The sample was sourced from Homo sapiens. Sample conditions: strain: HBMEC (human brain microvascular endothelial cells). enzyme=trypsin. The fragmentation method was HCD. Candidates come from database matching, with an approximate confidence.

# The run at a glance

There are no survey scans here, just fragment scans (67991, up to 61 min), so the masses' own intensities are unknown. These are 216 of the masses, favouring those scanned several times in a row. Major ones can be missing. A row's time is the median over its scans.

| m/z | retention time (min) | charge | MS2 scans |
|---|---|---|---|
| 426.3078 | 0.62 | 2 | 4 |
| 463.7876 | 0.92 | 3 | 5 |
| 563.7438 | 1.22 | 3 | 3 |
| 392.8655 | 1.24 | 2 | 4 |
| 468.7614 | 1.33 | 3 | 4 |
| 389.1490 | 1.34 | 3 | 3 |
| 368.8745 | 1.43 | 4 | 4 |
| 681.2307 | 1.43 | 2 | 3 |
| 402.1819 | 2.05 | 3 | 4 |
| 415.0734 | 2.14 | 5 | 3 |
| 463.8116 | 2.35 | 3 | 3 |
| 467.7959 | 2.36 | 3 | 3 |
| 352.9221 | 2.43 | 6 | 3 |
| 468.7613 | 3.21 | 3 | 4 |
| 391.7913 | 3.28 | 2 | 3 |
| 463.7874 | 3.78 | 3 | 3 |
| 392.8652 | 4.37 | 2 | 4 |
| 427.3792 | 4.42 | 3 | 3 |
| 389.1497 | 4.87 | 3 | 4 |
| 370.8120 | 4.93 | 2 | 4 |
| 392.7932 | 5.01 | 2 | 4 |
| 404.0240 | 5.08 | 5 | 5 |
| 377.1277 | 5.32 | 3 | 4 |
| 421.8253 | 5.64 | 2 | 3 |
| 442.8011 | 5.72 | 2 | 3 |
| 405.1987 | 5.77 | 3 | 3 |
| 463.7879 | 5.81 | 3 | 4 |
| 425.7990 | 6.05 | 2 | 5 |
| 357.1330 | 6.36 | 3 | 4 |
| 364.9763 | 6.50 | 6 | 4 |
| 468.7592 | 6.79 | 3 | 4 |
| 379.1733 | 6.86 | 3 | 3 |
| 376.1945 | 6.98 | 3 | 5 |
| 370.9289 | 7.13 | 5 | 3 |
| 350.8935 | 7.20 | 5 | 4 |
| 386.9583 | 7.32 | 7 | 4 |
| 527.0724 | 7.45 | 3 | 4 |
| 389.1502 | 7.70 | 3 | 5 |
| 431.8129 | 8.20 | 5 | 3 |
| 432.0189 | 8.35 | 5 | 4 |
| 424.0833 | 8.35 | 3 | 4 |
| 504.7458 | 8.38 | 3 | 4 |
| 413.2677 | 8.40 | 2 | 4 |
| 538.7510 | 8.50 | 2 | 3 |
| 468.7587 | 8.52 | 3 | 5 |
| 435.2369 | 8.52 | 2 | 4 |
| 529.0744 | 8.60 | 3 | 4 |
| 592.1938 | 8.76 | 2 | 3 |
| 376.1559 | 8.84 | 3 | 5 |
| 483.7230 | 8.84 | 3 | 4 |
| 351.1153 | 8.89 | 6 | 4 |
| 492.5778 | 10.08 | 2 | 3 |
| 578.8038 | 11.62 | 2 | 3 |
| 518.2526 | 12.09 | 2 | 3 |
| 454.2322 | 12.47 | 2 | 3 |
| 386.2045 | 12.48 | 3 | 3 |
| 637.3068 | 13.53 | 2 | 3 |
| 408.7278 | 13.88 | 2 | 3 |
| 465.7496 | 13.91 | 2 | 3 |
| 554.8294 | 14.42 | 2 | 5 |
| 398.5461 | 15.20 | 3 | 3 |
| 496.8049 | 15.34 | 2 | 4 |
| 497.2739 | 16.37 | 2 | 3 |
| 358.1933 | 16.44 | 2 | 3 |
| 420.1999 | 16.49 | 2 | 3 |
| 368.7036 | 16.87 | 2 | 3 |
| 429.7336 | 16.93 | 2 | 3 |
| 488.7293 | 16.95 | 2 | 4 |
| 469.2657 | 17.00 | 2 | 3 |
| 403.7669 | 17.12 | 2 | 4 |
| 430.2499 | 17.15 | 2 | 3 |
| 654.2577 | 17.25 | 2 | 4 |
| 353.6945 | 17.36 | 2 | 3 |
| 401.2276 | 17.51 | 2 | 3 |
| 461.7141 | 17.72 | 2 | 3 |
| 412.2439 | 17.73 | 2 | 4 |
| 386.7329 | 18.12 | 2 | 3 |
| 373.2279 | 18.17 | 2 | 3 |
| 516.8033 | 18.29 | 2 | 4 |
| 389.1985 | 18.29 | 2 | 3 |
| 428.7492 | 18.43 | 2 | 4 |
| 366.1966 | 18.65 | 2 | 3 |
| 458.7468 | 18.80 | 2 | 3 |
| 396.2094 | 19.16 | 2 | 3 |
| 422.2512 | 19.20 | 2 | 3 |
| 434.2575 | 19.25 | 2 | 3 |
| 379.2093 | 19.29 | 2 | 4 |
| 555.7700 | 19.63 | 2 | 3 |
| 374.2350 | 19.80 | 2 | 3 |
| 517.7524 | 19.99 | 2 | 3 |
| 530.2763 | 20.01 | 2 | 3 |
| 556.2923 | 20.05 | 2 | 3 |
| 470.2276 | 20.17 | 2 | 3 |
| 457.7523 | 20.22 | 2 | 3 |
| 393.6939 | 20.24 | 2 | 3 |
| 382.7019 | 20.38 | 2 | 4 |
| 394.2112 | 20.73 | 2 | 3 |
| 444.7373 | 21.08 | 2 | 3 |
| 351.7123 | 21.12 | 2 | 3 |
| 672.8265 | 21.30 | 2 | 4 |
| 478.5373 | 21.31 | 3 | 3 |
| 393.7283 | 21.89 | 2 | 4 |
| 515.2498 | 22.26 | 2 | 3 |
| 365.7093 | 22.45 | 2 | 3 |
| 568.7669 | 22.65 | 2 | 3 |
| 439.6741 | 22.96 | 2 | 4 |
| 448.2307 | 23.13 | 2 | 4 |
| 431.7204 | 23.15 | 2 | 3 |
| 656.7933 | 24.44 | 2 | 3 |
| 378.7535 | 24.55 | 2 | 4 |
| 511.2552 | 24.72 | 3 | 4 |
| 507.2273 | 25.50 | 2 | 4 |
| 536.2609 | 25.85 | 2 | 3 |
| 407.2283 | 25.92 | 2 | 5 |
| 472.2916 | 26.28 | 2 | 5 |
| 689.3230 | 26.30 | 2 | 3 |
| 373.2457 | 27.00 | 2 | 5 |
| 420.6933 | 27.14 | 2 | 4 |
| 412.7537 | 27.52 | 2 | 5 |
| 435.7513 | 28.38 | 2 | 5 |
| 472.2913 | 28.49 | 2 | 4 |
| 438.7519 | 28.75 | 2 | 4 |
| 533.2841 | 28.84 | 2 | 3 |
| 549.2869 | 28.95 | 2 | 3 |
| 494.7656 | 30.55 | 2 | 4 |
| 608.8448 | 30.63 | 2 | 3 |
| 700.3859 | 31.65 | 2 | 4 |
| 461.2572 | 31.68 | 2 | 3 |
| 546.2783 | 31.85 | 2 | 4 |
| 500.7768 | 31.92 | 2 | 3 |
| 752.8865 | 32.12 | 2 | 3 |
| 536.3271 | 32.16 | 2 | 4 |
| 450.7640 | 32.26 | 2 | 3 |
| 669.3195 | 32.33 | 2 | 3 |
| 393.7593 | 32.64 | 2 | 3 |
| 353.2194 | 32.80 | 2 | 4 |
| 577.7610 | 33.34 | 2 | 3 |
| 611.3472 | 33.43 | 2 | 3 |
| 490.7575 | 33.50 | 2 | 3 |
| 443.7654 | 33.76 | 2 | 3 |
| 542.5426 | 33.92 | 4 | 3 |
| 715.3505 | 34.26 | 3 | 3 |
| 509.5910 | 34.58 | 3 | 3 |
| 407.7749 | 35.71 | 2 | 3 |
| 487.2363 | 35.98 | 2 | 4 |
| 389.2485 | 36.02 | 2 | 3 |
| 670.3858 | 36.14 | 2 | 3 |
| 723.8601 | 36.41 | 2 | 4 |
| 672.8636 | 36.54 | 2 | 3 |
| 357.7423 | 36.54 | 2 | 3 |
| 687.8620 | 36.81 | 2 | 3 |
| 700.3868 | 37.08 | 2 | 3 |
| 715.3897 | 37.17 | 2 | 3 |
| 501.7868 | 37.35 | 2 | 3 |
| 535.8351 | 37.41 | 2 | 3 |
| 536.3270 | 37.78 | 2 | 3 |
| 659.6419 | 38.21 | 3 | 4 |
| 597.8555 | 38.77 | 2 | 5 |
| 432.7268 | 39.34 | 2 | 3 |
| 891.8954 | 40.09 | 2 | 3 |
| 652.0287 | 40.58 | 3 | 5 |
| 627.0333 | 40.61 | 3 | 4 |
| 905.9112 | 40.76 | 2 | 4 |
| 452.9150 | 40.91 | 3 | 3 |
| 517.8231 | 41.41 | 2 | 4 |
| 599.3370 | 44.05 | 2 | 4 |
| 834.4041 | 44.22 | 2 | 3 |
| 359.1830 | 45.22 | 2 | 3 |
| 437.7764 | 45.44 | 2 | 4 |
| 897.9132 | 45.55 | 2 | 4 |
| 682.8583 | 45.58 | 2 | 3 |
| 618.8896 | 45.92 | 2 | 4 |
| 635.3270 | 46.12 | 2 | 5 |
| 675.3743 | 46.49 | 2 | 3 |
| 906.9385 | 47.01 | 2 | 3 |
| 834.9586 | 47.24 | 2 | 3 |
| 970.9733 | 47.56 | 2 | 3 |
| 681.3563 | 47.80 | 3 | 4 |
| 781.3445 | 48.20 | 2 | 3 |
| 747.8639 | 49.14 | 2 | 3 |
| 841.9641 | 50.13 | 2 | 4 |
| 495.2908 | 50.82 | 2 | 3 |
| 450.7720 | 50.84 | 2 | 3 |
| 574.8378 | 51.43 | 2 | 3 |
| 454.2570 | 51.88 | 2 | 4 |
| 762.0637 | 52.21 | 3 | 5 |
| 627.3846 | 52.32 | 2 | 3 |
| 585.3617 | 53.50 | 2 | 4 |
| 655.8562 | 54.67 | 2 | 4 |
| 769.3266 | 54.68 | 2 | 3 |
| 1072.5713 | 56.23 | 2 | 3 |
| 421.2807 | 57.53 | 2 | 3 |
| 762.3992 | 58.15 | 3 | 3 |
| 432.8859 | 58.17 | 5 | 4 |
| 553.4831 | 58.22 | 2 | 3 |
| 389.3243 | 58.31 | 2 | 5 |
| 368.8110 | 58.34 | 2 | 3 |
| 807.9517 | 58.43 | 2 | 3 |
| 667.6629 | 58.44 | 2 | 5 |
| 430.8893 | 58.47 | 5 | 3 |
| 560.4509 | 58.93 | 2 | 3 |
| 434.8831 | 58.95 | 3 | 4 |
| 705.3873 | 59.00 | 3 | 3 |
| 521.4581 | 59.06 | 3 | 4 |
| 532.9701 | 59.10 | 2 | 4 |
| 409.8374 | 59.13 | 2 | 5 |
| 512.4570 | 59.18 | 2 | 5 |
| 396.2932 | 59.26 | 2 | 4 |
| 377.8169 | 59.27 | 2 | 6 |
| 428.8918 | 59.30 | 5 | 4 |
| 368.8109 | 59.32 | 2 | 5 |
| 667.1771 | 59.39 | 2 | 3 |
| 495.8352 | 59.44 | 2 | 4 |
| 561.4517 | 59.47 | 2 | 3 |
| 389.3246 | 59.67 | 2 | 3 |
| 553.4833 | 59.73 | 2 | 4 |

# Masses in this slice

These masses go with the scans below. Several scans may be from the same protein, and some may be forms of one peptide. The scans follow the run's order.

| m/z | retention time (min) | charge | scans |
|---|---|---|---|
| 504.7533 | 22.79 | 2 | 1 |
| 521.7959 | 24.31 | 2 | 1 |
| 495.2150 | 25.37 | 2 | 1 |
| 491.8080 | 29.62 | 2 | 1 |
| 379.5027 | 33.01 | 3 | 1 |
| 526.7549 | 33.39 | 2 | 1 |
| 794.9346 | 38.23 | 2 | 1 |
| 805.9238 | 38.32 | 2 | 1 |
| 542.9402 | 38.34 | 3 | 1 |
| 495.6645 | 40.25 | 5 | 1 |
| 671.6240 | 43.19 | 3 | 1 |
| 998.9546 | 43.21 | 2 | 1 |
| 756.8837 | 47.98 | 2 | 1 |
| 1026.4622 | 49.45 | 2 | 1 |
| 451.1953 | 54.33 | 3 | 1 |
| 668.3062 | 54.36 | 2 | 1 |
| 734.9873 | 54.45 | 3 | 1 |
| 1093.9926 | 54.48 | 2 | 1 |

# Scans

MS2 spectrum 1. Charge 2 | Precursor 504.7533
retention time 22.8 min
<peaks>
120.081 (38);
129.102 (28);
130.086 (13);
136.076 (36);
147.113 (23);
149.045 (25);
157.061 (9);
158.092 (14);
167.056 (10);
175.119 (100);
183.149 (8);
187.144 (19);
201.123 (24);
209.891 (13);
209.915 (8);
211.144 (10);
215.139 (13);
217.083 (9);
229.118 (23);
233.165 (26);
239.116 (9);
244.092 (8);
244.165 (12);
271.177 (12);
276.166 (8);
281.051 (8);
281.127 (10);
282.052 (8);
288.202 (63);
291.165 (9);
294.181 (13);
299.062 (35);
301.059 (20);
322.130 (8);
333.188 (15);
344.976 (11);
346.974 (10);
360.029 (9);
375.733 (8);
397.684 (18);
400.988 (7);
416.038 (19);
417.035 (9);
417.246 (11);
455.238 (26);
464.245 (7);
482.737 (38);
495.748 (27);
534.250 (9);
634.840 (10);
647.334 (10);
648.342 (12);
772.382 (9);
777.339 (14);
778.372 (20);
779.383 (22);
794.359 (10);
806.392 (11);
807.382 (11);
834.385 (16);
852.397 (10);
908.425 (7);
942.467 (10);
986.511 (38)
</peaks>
Match: no peptide assigned

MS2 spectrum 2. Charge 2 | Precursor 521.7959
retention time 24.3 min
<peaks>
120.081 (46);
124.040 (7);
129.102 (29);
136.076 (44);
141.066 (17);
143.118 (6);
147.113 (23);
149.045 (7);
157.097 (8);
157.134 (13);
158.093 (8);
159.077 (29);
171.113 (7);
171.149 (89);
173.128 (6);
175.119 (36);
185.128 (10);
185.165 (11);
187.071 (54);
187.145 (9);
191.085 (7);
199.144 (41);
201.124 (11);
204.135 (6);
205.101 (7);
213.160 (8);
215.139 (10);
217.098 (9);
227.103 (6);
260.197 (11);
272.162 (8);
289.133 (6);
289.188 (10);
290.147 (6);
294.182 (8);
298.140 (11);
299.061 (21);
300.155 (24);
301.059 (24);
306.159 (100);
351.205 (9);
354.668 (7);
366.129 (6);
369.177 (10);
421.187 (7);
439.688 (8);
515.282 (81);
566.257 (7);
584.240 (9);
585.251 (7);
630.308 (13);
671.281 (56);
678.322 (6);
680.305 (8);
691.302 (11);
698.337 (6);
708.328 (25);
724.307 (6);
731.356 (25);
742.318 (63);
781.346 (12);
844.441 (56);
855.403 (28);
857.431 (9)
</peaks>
Match: VVLTDPEAAK, probability 0.99
Ion assignments:
a2+: 171.149
y5+: 515.282
y8+: 844.441
b2+: 199.144
y1-H2O+: 129.102
y7+: 731.356
y1+: 147.113
y6+: 630.308
y2-NH3+: 201.124
int. PEA: 298.140
y3+: 289.188
int. PEAA: 369.177
y3-NH3+: 272.162
Probably mixed in: GELASYDMR, 2+, precursor 521.24. Ions: y1+ 175.119, b2+ 187.071, b3+ 300.155, y2+ 306.159, y3+ 421.187, y5+ 671.281, y6+ 742.318, y7+ 855.403

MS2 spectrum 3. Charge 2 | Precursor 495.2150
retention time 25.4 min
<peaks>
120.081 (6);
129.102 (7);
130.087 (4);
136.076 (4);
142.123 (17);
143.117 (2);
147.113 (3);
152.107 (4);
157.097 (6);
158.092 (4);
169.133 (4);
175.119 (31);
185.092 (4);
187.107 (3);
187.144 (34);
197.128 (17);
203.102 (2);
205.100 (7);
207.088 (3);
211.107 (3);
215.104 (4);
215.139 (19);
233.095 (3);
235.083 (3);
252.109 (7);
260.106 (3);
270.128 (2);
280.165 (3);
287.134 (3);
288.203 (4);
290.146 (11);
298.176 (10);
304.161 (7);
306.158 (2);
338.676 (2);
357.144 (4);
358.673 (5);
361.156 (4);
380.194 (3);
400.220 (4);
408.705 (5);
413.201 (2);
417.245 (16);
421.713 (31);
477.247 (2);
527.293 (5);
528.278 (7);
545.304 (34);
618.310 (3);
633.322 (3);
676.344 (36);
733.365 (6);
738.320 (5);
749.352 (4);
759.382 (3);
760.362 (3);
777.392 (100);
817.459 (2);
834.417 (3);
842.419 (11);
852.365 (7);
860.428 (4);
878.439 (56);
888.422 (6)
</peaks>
Match: HNWFDDR, probability 0.60
Ion assignments:
y1+: 175.119
y2+: 290.146
y6+: 852.365
b2+: 252.109
immonium F: 120.081
y5+: 738.320
y1-NH3+: 158.092
b2-NH3+: 235.083

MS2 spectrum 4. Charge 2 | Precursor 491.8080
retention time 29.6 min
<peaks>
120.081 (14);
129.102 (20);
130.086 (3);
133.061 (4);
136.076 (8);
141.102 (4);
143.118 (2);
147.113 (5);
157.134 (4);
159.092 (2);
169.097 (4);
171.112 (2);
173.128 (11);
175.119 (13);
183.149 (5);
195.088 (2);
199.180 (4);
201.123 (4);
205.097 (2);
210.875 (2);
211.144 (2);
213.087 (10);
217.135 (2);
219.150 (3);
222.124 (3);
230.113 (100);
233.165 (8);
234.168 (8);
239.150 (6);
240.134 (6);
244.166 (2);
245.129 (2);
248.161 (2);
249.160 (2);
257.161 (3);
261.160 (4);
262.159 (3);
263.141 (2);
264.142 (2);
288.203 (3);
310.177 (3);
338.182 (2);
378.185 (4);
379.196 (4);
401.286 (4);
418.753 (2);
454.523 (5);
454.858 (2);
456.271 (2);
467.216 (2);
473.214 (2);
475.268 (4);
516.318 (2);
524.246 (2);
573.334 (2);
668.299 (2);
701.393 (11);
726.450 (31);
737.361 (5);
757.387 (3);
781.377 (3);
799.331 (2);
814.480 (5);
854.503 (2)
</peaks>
Match: KQPLDLIR, probability 0.99
Ion assignments:
y6+: 726.450
y1+: 175.119
b2-H2O+: 239.150
b2-NH3+: 240.134
y3+: 401.286
y2+: 288.203
b2+: 257.161
y4+: 516.318
y7+: 854.503
y7-H2O++: 418.753

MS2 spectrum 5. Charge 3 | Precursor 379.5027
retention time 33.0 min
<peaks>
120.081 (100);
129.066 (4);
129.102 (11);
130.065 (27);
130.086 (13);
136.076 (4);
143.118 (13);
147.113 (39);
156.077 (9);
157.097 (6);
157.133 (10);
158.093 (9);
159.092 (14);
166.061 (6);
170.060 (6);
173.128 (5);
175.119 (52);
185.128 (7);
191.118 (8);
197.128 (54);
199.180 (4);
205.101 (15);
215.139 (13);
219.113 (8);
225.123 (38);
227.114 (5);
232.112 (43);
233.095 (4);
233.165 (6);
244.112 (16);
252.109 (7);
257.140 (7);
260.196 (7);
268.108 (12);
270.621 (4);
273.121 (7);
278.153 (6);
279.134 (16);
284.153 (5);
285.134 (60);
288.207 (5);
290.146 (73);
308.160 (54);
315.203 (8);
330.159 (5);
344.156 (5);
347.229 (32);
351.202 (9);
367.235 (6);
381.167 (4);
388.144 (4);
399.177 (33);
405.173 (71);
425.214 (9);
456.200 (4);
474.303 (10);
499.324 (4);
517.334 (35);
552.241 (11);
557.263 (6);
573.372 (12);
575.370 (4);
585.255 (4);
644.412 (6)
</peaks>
Match: FHNWFDDR, probability 0.99
Ion assignments:
immonium F: 120.081
y2+: 290.146
y3+: 405.173
b2+: 285.134
y1+: 175.119
b3+: 399.177
immonium W: 159.092
y4-NH3++: 268.108
y4+: 552.241
y1-NH3+: 158.093
a2+: 257.140
int. HN: 252.109
y2-NH3+: 273.121
a4+: 557.263
b3-H2O+: 381.167
b4+: 585.255
y3-NH3+: 388.144

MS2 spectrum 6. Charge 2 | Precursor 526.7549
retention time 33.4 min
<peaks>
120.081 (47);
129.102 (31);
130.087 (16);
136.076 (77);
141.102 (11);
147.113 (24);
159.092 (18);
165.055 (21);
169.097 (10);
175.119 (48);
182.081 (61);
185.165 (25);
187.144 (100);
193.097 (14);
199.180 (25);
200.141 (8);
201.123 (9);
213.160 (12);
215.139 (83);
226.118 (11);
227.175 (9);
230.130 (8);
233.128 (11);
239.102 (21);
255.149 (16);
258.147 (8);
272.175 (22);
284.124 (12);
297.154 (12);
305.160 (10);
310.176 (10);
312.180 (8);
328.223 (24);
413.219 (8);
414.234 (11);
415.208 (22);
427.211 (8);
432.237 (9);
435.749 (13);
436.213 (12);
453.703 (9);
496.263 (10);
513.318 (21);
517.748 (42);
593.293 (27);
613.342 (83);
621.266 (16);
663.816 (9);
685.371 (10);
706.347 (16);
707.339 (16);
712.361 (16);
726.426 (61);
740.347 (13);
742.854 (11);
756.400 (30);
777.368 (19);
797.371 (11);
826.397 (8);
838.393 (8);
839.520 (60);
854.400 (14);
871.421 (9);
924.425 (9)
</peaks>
Match: QFRPPMGGY, probability 0.98
Ion assignments:
immonium Y: 136.076
y1+: 182.081
immonium F: 120.081
p-H2O++: 517.748
b3-NH3+: 415.208
y2+: 239.102
y7+: 777.368
y6+: 621.266
b8-NH3+: 854.400
b6-NH3+: 740.347
b8++: 436.213
b7-NH3+: 797.371
b5-NH3++: 305.160
y8+: 924.425
b8+: 871.421
b3+: 432.237
b8-H2O++: 427.211

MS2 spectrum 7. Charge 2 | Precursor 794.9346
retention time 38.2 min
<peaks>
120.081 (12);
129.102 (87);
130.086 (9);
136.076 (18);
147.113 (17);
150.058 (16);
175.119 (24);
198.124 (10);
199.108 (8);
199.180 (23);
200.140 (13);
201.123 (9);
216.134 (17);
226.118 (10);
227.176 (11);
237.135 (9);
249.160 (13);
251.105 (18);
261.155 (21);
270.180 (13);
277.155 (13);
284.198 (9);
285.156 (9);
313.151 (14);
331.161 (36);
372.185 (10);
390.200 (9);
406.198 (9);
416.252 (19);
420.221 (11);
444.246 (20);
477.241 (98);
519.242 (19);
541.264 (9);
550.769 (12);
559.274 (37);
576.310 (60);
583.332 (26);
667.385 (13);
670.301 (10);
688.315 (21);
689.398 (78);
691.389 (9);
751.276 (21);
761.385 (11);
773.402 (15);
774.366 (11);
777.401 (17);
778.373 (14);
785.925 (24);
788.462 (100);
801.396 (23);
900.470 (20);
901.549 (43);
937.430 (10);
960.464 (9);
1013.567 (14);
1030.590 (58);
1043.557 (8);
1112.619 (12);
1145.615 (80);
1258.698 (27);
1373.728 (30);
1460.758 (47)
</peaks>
Match: KSDIDEIVLVGGSTR, probability 0.99
Ion assignments:
y8+: 788.462
y5+: 477.241
y11+: 1145.615
y7+: 689.398
y6+: 576.310
y10+: 1030.590
y14+: 1460.758
y9+: 901.549
b5+: 559.274
b3+: 331.161
y13+: 1373.728
y12+: 1258.698
y1+: 175.119
p-H2O++: 785.925
b7+: 801.396
b6+: 688.315
b8+: 900.470
b4+: 444.246
a4+: 416.252
b2+: 216.134
a7+: 773.402
b3-H2O+: 313.151
int. LVG: 270.180
b10+: 1112.619
y4+: 420.221
b2-H2O+: 198.124
b6-H2O+: 670.301
b5-H2O+: 541.264
b2-NH3+: 199.108

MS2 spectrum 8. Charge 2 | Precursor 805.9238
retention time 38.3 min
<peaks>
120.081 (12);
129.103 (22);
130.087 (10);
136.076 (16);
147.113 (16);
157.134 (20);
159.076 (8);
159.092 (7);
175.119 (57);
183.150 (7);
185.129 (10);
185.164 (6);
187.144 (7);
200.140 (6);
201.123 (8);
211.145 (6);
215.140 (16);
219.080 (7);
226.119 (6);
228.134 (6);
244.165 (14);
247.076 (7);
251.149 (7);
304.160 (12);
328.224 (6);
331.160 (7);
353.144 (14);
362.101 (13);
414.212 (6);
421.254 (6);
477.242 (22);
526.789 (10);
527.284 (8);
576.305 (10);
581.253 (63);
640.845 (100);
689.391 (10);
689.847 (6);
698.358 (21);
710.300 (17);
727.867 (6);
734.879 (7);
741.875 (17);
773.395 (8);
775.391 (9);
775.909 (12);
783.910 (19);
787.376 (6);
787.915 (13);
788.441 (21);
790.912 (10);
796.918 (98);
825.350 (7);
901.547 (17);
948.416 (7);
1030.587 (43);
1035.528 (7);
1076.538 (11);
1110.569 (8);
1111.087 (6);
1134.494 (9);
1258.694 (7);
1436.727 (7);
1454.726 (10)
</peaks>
Compared with scan 7, this peptide measures about 21.98 Da heavier. The peaks in common include that scan's y1+, y5+, y6+, y7+, y9+, y10+ and y12+. Shifted by that mass: scan 7's b3+ to 353.144, b5+ to 581.253, b6+ to 710.300.
Match: KSDIDEIVLVGGSTR plus a sodium ion in place of a proton (+21.982 Da), site not determined, probability 0.90
Ion assignments:
p-H2O++: 796.918
b5+: 581.253
y1+: 175.119
y10+: 1030.587
y5+: 477.242
y13++: 698.358
b6+: 710.300
y14++: 741.875
y9+: 901.547
b3+: 353.144
y7+: 689.391
y6+: 576.305
b9+: 1035.528
y12+: 1258.694
b14+: 1436.727
y13-NH3++: 689.847

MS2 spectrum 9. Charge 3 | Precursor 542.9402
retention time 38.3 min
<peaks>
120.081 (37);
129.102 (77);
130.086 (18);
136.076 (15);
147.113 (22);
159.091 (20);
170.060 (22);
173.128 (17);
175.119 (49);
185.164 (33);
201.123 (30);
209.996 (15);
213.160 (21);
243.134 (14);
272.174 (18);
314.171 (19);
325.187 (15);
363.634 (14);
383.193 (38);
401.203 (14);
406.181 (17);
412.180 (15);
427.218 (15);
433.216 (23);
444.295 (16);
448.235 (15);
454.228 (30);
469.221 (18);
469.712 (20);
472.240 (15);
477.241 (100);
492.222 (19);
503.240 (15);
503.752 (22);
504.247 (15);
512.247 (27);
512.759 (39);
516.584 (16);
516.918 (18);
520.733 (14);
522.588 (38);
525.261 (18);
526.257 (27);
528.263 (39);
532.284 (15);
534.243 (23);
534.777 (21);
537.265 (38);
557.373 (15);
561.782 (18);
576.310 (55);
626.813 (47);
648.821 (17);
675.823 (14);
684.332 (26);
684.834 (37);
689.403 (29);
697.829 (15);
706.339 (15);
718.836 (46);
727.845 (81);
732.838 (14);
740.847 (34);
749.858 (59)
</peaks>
Compared with scan 7, the neutral mass is about 37.94 Da heavier. The peaks in common include that scan's y1+, y5+, y6+ and y7+.
Match: KSDIDEIVLVGGSTR + a calcium ion in place of two protons (+37.947 Da) (site open), probability 0.90
Ion assignments:
y5+: 477.241
y14++: 749.858
y6+: 576.310
y1+: 175.119
p-NH3+++: 537.265
y14-H2O++: 740.847
y7+: 689.403
b9++: 526.257
y10++: 534.777
b8++: 469.712
y12++: 648.821
y13++: 706.339
y13-NH3++: 697.829
b4-NH3+: 427.218
b6++: 363.634

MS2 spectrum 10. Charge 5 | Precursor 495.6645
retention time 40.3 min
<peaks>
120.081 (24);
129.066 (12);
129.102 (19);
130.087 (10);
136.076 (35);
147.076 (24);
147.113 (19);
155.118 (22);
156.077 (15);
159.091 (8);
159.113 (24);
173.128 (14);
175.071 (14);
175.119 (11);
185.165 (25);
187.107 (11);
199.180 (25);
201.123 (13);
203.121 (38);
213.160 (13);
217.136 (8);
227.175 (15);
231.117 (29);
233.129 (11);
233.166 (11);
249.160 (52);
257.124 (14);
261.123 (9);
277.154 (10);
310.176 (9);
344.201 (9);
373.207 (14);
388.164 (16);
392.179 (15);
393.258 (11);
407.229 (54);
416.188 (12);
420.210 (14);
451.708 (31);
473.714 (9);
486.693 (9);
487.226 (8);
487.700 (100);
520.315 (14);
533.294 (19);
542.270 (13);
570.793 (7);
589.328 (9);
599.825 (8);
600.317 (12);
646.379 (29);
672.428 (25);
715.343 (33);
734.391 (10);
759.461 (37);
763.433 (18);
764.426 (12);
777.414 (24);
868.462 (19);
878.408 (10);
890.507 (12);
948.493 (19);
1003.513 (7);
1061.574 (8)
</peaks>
Match: VSSSIQHPETPLHISGFHLPYK, probability 0.90
Ion assignments:
y3+: 407.229
immonium Y: 136.076
y2-NH3++: 147.076
immonium F: 120.081
a2+: 159.113
y8+: 948.493
y1+: 147.113
y1-H2O+: 129.102
y15++: 868.462
y4+: 520.315
b2+: 187.107
y1-NH3+: 130.087
y19+++: 734.391
y2+: 310.176
y10++: 599.825
y9+: 1061.574

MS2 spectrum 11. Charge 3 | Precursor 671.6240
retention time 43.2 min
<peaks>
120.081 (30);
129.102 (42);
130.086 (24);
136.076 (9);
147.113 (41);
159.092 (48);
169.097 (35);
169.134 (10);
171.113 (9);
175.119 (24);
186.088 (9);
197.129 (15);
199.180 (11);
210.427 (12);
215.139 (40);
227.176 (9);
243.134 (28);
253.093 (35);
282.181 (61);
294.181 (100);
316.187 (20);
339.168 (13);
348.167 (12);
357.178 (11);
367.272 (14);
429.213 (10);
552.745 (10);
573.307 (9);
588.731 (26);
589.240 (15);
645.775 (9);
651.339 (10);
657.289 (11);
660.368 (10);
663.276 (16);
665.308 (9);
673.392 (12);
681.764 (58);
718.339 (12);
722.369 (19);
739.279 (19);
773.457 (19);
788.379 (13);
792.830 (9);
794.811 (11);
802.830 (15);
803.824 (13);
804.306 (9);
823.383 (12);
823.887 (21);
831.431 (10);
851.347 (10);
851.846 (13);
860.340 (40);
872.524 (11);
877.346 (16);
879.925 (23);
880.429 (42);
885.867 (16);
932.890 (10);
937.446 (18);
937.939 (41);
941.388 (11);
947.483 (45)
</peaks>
Match: IEWLESHQDADIEDFK + a calcium ion in place of two protons (+37.947 Da) (site open), probability 0.40
Ion assignments:
y2+: 294.181
b11++: 681.764
immonium W: 159.092
y1-H2O+: 129.102
y1+: 147.113
a2+: 215.139
b14++: 860.340
immonium F: 120.081
b2+: 243.134
b9++: 588.731
y1-NH3+: 130.086
y14-NH3++: 877.346
y14++: 885.867
b13++: 802.830
y15-H2O++: 941.388
y5+: 651.339
b3+: 429.213
y13++: 792.830

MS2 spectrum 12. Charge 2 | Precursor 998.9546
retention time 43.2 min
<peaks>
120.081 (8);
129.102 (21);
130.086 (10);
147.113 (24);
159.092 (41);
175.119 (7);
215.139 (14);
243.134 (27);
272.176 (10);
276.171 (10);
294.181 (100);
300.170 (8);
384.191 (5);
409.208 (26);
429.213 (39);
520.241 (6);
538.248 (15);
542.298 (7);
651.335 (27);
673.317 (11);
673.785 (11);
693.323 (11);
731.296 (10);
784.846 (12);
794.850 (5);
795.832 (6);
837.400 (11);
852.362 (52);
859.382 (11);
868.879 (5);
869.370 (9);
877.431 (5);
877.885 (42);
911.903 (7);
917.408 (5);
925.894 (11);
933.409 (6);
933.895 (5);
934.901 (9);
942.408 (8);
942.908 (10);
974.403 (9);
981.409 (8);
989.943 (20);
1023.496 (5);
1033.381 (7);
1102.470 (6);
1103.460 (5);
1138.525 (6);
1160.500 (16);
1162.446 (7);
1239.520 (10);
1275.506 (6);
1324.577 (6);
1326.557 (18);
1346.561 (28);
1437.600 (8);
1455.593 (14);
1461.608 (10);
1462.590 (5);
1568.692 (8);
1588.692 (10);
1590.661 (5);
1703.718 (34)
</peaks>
Match: IEWLESHQDADIEDFK and a sodium ion in place of a proton (+21.982 Da), position not fixed by the fragments, probability 0.90
Ion assignments:
y2+: 294.181
b14++: 852.362
y14++: 877.885
immonium W: 159.092
b3+: 429.213
b14+: 1703.718
b11+: 1346.561
b2+: 243.134
y5+: 651.335
y3+: 409.208
y1+: 147.113
y1-H2O+: 129.102
p-H2O++: 989.943
y11+: 1326.557
y4+: 538.248
y12+: 1455.593
a2+: 215.139
y13++: 784.846
y7+: 859.382
b11++: 673.785
b15++: 925.894
b13+: 1588.692
int. WL-CO: 272.176
y15++ iso1: 942.908
y10+: 1239.520
y1-NH3+: 130.086
y2-H2O+: 276.171
y14-NH3++: 869.370
y8+: 974.403
immonium F: 120.081
y13+: 1568.692
y12-H2O+: 1437.600
int. WL: 300.170
y15++: 942.408
b4+: 542.298
y9+: 1102.470
y4-H2O+: 520.241
b9+: 1138.525
y15-H2O++: 933.409
y14-H2O++: 868.879
b8+: 1023.496
b13++: 794.850
y15-NH3++: 933.895

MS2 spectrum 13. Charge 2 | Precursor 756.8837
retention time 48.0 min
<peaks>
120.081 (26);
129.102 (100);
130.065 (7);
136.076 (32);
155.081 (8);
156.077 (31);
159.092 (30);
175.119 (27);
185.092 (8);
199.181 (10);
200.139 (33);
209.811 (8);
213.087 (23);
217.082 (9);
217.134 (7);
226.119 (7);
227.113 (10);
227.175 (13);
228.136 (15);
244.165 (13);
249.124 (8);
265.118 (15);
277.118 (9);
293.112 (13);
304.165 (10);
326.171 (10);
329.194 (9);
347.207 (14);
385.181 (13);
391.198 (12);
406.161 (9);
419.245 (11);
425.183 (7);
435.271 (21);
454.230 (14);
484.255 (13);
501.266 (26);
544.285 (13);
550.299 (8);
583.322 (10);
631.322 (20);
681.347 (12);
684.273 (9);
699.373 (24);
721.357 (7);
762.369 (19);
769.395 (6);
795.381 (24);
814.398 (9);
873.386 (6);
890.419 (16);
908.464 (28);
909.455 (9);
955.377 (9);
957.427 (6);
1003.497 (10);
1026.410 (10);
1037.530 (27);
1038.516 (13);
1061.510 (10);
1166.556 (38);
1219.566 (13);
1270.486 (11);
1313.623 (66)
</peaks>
Match: AKFEELNMDLFR, probability 0.99
Ion assignments:
y10+: 1313.623
y9+: 1166.556
b2+: 200.139
y7+: 908.464
y1+: 175.119
immonium F: 120.081
y6+: 795.381
y3+: 435.271
b3+: 347.207
y5+: 681.347
int. FEE: 406.161
b3-H2O+: 329.194
y4+: 550.299
y11++: 721.357

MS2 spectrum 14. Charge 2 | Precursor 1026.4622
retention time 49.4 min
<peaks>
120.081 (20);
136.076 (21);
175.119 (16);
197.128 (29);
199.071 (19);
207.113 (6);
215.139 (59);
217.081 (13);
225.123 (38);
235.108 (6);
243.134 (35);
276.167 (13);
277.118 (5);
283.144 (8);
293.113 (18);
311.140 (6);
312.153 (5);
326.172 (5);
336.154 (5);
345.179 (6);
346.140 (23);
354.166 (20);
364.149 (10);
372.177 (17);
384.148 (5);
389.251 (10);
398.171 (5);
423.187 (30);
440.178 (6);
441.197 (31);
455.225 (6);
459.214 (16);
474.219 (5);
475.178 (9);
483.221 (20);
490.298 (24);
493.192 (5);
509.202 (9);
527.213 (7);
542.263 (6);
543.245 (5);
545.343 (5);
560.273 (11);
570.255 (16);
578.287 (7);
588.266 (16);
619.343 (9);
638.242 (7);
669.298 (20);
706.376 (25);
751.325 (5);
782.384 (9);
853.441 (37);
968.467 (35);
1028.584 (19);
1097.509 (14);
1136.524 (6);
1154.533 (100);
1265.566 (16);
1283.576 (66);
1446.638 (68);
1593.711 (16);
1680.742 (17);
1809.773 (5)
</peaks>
Match: EIESFYEGEDFSETLTR, probability 0.99
Ion assignments:
y10+: 1154.533
y12+: 1446.638
y11+: 1283.576
a2+: 215.139
b2-H2O+: 225.123
y7+: 853.441
y8+: 968.467
b2+: 243.134
b4-H2O+: 441.197
y6+: 706.376
y4+: 490.298
int. ESF-H2O: 346.140
immonium Y: 136.076
b3-H2O+: 354.166
immonium F: 120.081
int. ES-H2O: 199.071
int. YE: 293.113
b3+: 372.177
y14+: 1680.742
y1+: 175.119
y13+: 1593.711
b5-H2O+: 588.266
y11-H2O+: 1265.566
y9+: 1097.509
y2+: 276.167
int. ES: 217.081
y3+: 389.251
int. ESF: 364.149
y5+: 619.343
int. FY-CO: 283.144
int. ESFY: 527.213
int. FY: 311.140
int. SF-CO: 207.113
int. SF: 235.108
y10-H2O+: 1136.524
y15+: 1809.773
b6-H2O+: 751.325
int. SFY: 398.171

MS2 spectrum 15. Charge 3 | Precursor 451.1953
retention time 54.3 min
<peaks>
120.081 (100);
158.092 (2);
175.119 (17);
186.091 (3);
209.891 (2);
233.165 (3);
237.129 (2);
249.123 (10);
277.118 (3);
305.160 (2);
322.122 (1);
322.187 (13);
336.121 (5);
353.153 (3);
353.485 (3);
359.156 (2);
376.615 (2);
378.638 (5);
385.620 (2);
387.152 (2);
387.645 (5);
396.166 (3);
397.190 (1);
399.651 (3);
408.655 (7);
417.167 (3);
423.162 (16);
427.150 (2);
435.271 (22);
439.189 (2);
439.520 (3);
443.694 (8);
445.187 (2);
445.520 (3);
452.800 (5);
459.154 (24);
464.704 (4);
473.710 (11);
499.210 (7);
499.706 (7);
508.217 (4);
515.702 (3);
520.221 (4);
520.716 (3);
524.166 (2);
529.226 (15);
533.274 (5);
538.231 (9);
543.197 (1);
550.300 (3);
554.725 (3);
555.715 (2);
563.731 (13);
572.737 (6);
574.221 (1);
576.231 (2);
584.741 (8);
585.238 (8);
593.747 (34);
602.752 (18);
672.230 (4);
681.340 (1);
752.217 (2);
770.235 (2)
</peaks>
Match: unidentified

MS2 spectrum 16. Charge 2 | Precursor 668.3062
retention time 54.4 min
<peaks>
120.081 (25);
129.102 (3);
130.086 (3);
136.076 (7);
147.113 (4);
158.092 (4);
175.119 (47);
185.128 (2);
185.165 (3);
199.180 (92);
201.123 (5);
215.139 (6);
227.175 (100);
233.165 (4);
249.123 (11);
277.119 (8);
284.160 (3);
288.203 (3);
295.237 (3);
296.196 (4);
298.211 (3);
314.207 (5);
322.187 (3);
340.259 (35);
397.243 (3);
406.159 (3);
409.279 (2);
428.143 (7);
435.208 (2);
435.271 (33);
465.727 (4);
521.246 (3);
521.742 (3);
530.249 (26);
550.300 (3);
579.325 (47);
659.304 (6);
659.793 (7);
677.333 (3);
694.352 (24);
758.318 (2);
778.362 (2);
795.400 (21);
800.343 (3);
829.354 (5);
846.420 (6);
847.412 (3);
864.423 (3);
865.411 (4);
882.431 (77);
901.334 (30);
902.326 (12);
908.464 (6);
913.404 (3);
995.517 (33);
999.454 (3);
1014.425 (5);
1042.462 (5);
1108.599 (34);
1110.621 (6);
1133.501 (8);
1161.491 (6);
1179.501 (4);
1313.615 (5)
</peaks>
Against scan 13, the neutral mass is about 177.15 Da lighter. Shared peaks include scan 13's y1+, y3+, y4+ and y7+.
Match: FEELNMDLFR with a sodium ion in place of a proton (+21.982 Da) (unlocalised), probability 0.90
Ion assignments:
y1+: 175.119
y3+: 435.271
b7+: 901.334
y8++: 530.249
immonium F: 120.081
a2+: 249.123
a9+: 1133.501
b2+: 277.119
b3+: 428.143
p-NH3++: 659.793
y7+: 908.464
b9+: 1161.491
p-H2O++: 659.304
b8+: 1014.425
y8-NH3+: 1042.462
y1-NH3+: 158.092
y2+: 322.187
y4+: 550.300
y8-H2O++: 521.246
y6-NH3+: 778.362

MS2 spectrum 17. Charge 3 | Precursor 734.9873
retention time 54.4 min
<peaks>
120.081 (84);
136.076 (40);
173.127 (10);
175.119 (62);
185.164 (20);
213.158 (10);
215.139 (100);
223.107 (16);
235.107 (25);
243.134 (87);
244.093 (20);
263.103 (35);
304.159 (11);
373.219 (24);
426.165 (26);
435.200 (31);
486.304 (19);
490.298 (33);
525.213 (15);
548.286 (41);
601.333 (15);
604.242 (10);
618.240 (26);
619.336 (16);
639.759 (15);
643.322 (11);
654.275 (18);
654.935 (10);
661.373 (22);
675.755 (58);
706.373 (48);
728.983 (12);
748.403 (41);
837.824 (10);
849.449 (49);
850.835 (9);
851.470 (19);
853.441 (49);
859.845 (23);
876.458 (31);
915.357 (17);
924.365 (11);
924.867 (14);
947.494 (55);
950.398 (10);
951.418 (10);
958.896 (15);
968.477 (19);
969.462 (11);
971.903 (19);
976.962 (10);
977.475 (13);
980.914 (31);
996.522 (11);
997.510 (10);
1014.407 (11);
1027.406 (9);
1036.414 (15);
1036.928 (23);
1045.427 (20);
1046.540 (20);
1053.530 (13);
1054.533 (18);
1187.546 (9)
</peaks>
Against scan 14, this peptide measures about 151.03 Da heavier. Recurring here: scan 14's y1+, y4+, y5+, y6+ and y7+.
Match: IEIESFYEGEDFSETLTR, carrying a calcium ion in place of two protons (+37.947 Da) at an undetermined site, probability 0.90
Ion assignments:
a2+: 215.139
b2+: 243.134
immonium F: 120.081
y1+: 175.119
y7+: 853.441
y6+: 706.373
immonium Y: 136.076
int. DF: 263.103
y4+: 490.298
y16++: 980.914
int. SF: 235.107
y14++: 859.845
y17++: 1045.427
y16-H2O++: 971.903
y16+++: 654.275
y15-H2O++: 915.357
y5+: 619.336
y5-H2O+: 601.333
y15++ iso1: 924.867
p-H2O+++: 728.983
y15++: 924.365
y14-H2O++: 850.835

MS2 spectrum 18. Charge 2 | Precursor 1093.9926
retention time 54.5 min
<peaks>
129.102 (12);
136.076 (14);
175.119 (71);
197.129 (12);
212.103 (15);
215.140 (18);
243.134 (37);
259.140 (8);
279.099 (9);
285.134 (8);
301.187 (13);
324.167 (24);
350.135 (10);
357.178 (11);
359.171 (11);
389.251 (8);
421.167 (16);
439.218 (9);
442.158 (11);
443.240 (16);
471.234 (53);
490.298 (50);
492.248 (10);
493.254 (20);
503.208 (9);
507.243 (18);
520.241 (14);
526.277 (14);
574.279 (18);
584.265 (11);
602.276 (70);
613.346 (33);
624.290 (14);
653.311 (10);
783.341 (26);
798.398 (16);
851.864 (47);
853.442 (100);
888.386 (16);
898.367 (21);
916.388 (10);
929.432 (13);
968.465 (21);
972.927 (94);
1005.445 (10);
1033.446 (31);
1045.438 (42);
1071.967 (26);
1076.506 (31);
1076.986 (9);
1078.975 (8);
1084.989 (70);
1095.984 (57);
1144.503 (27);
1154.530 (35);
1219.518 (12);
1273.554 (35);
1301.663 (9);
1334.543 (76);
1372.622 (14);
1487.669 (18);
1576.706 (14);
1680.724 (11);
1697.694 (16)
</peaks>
Relative to scan 17, this peptide measures about 15.97 Da lighter. Recurring here: that scan's b2+, y1+, y4+ and y7+. Moved by the same mass, divided by the ion's charge: scan 17's y15++ to 916.388, y16++ to 972.927.
Match: IEIESFYEGEDFSETLTR + a sodium ion in place of a proton (+21.982 Da) (site open), probability 0.90
Ion assignments:
y7+: 853.442
y16++: 972.927
b11+: 1334.543
y1+: 175.119
p-H2O++: 1084.989
y4+: 490.298
b2+: 243.134
y10+: 1154.530
b8+: 1033.446
y8+: 968.465
a2+: 215.140
b4+: 507.243
b14+: 1697.694
immonium Y: 136.076
b10+: 1219.518
y14+: 1680.724
y15++: 916.388
int. YEG: 350.135
y2-NH3+: 259.140
y3+: 389.251

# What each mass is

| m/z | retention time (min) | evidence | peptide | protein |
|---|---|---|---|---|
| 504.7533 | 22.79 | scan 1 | unknown | - |
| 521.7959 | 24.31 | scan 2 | VVLTDPEAAK | GBA1 |
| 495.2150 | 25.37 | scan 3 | HNWFDDR (uncertain) | STT3A, if the peptide is right |
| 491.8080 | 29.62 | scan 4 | KQPLDLIR | ANO6 |
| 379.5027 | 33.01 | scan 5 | FHNWFDDR | STT3A |
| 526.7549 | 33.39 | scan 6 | QFRPPMGGY | NUDT5 |
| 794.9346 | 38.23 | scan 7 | KSDIDEIVLVGGSTR | HSPA5 |
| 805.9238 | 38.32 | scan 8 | KSDIDEIVLVGGSTR plus a sodium ion in place of a proton (+21.982 Da), site not determined | HSPA5 |
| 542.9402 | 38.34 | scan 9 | KSDIDEIVLVGGSTR, carrying a calcium ion in place of two protons (+37.947 Da) at an undetermined site | HSPA5 |
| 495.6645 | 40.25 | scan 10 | VSSSIQHPETPLHISGFHLPYK | NOB1 |
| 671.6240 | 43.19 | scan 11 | IEWLESHQDADIEDFK with a calcium ion in place of two protons (+37.947 Da) (unlocalised) (only a guess) | HSPA5, if the peptide is right |
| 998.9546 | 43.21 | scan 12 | IEWLESHQDADIEDFK with a sodium ion in place of a proton (+21.982 Da); the site is not settled | HSPA5 |
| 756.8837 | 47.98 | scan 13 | AKFEELNMDLFR | HSPA5 |
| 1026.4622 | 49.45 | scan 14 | EIESFYEGEDFSETLTR | HSPA5 |
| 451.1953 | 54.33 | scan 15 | unknown | - |
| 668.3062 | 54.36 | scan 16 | FEELNMDLFR with a sodium ion in place of a proton (+21.982 Da) (unlocalised) | HSPA5 |
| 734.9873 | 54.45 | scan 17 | IEIESFYEGEDFSETLTR + a calcium ion in place of two protons (+37.947 Da) (site open) | HSPA5 |
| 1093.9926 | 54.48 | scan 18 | IEIESFYEGEDFSETLTR with a sodium ion in place of a proton (+21.982 Da); the site is not settled | HSPA5 |

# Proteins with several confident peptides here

- Scans 7, 8, 9, 12, 13, 14, 16, 17 and 18: 6 peptides of Endoplasmic reticulum chaperone BiP (HSPA5, P11021). These scans cover residues 307-336, 353-367 and 602-617 of its 654 residues. Scan 11 may belong here too.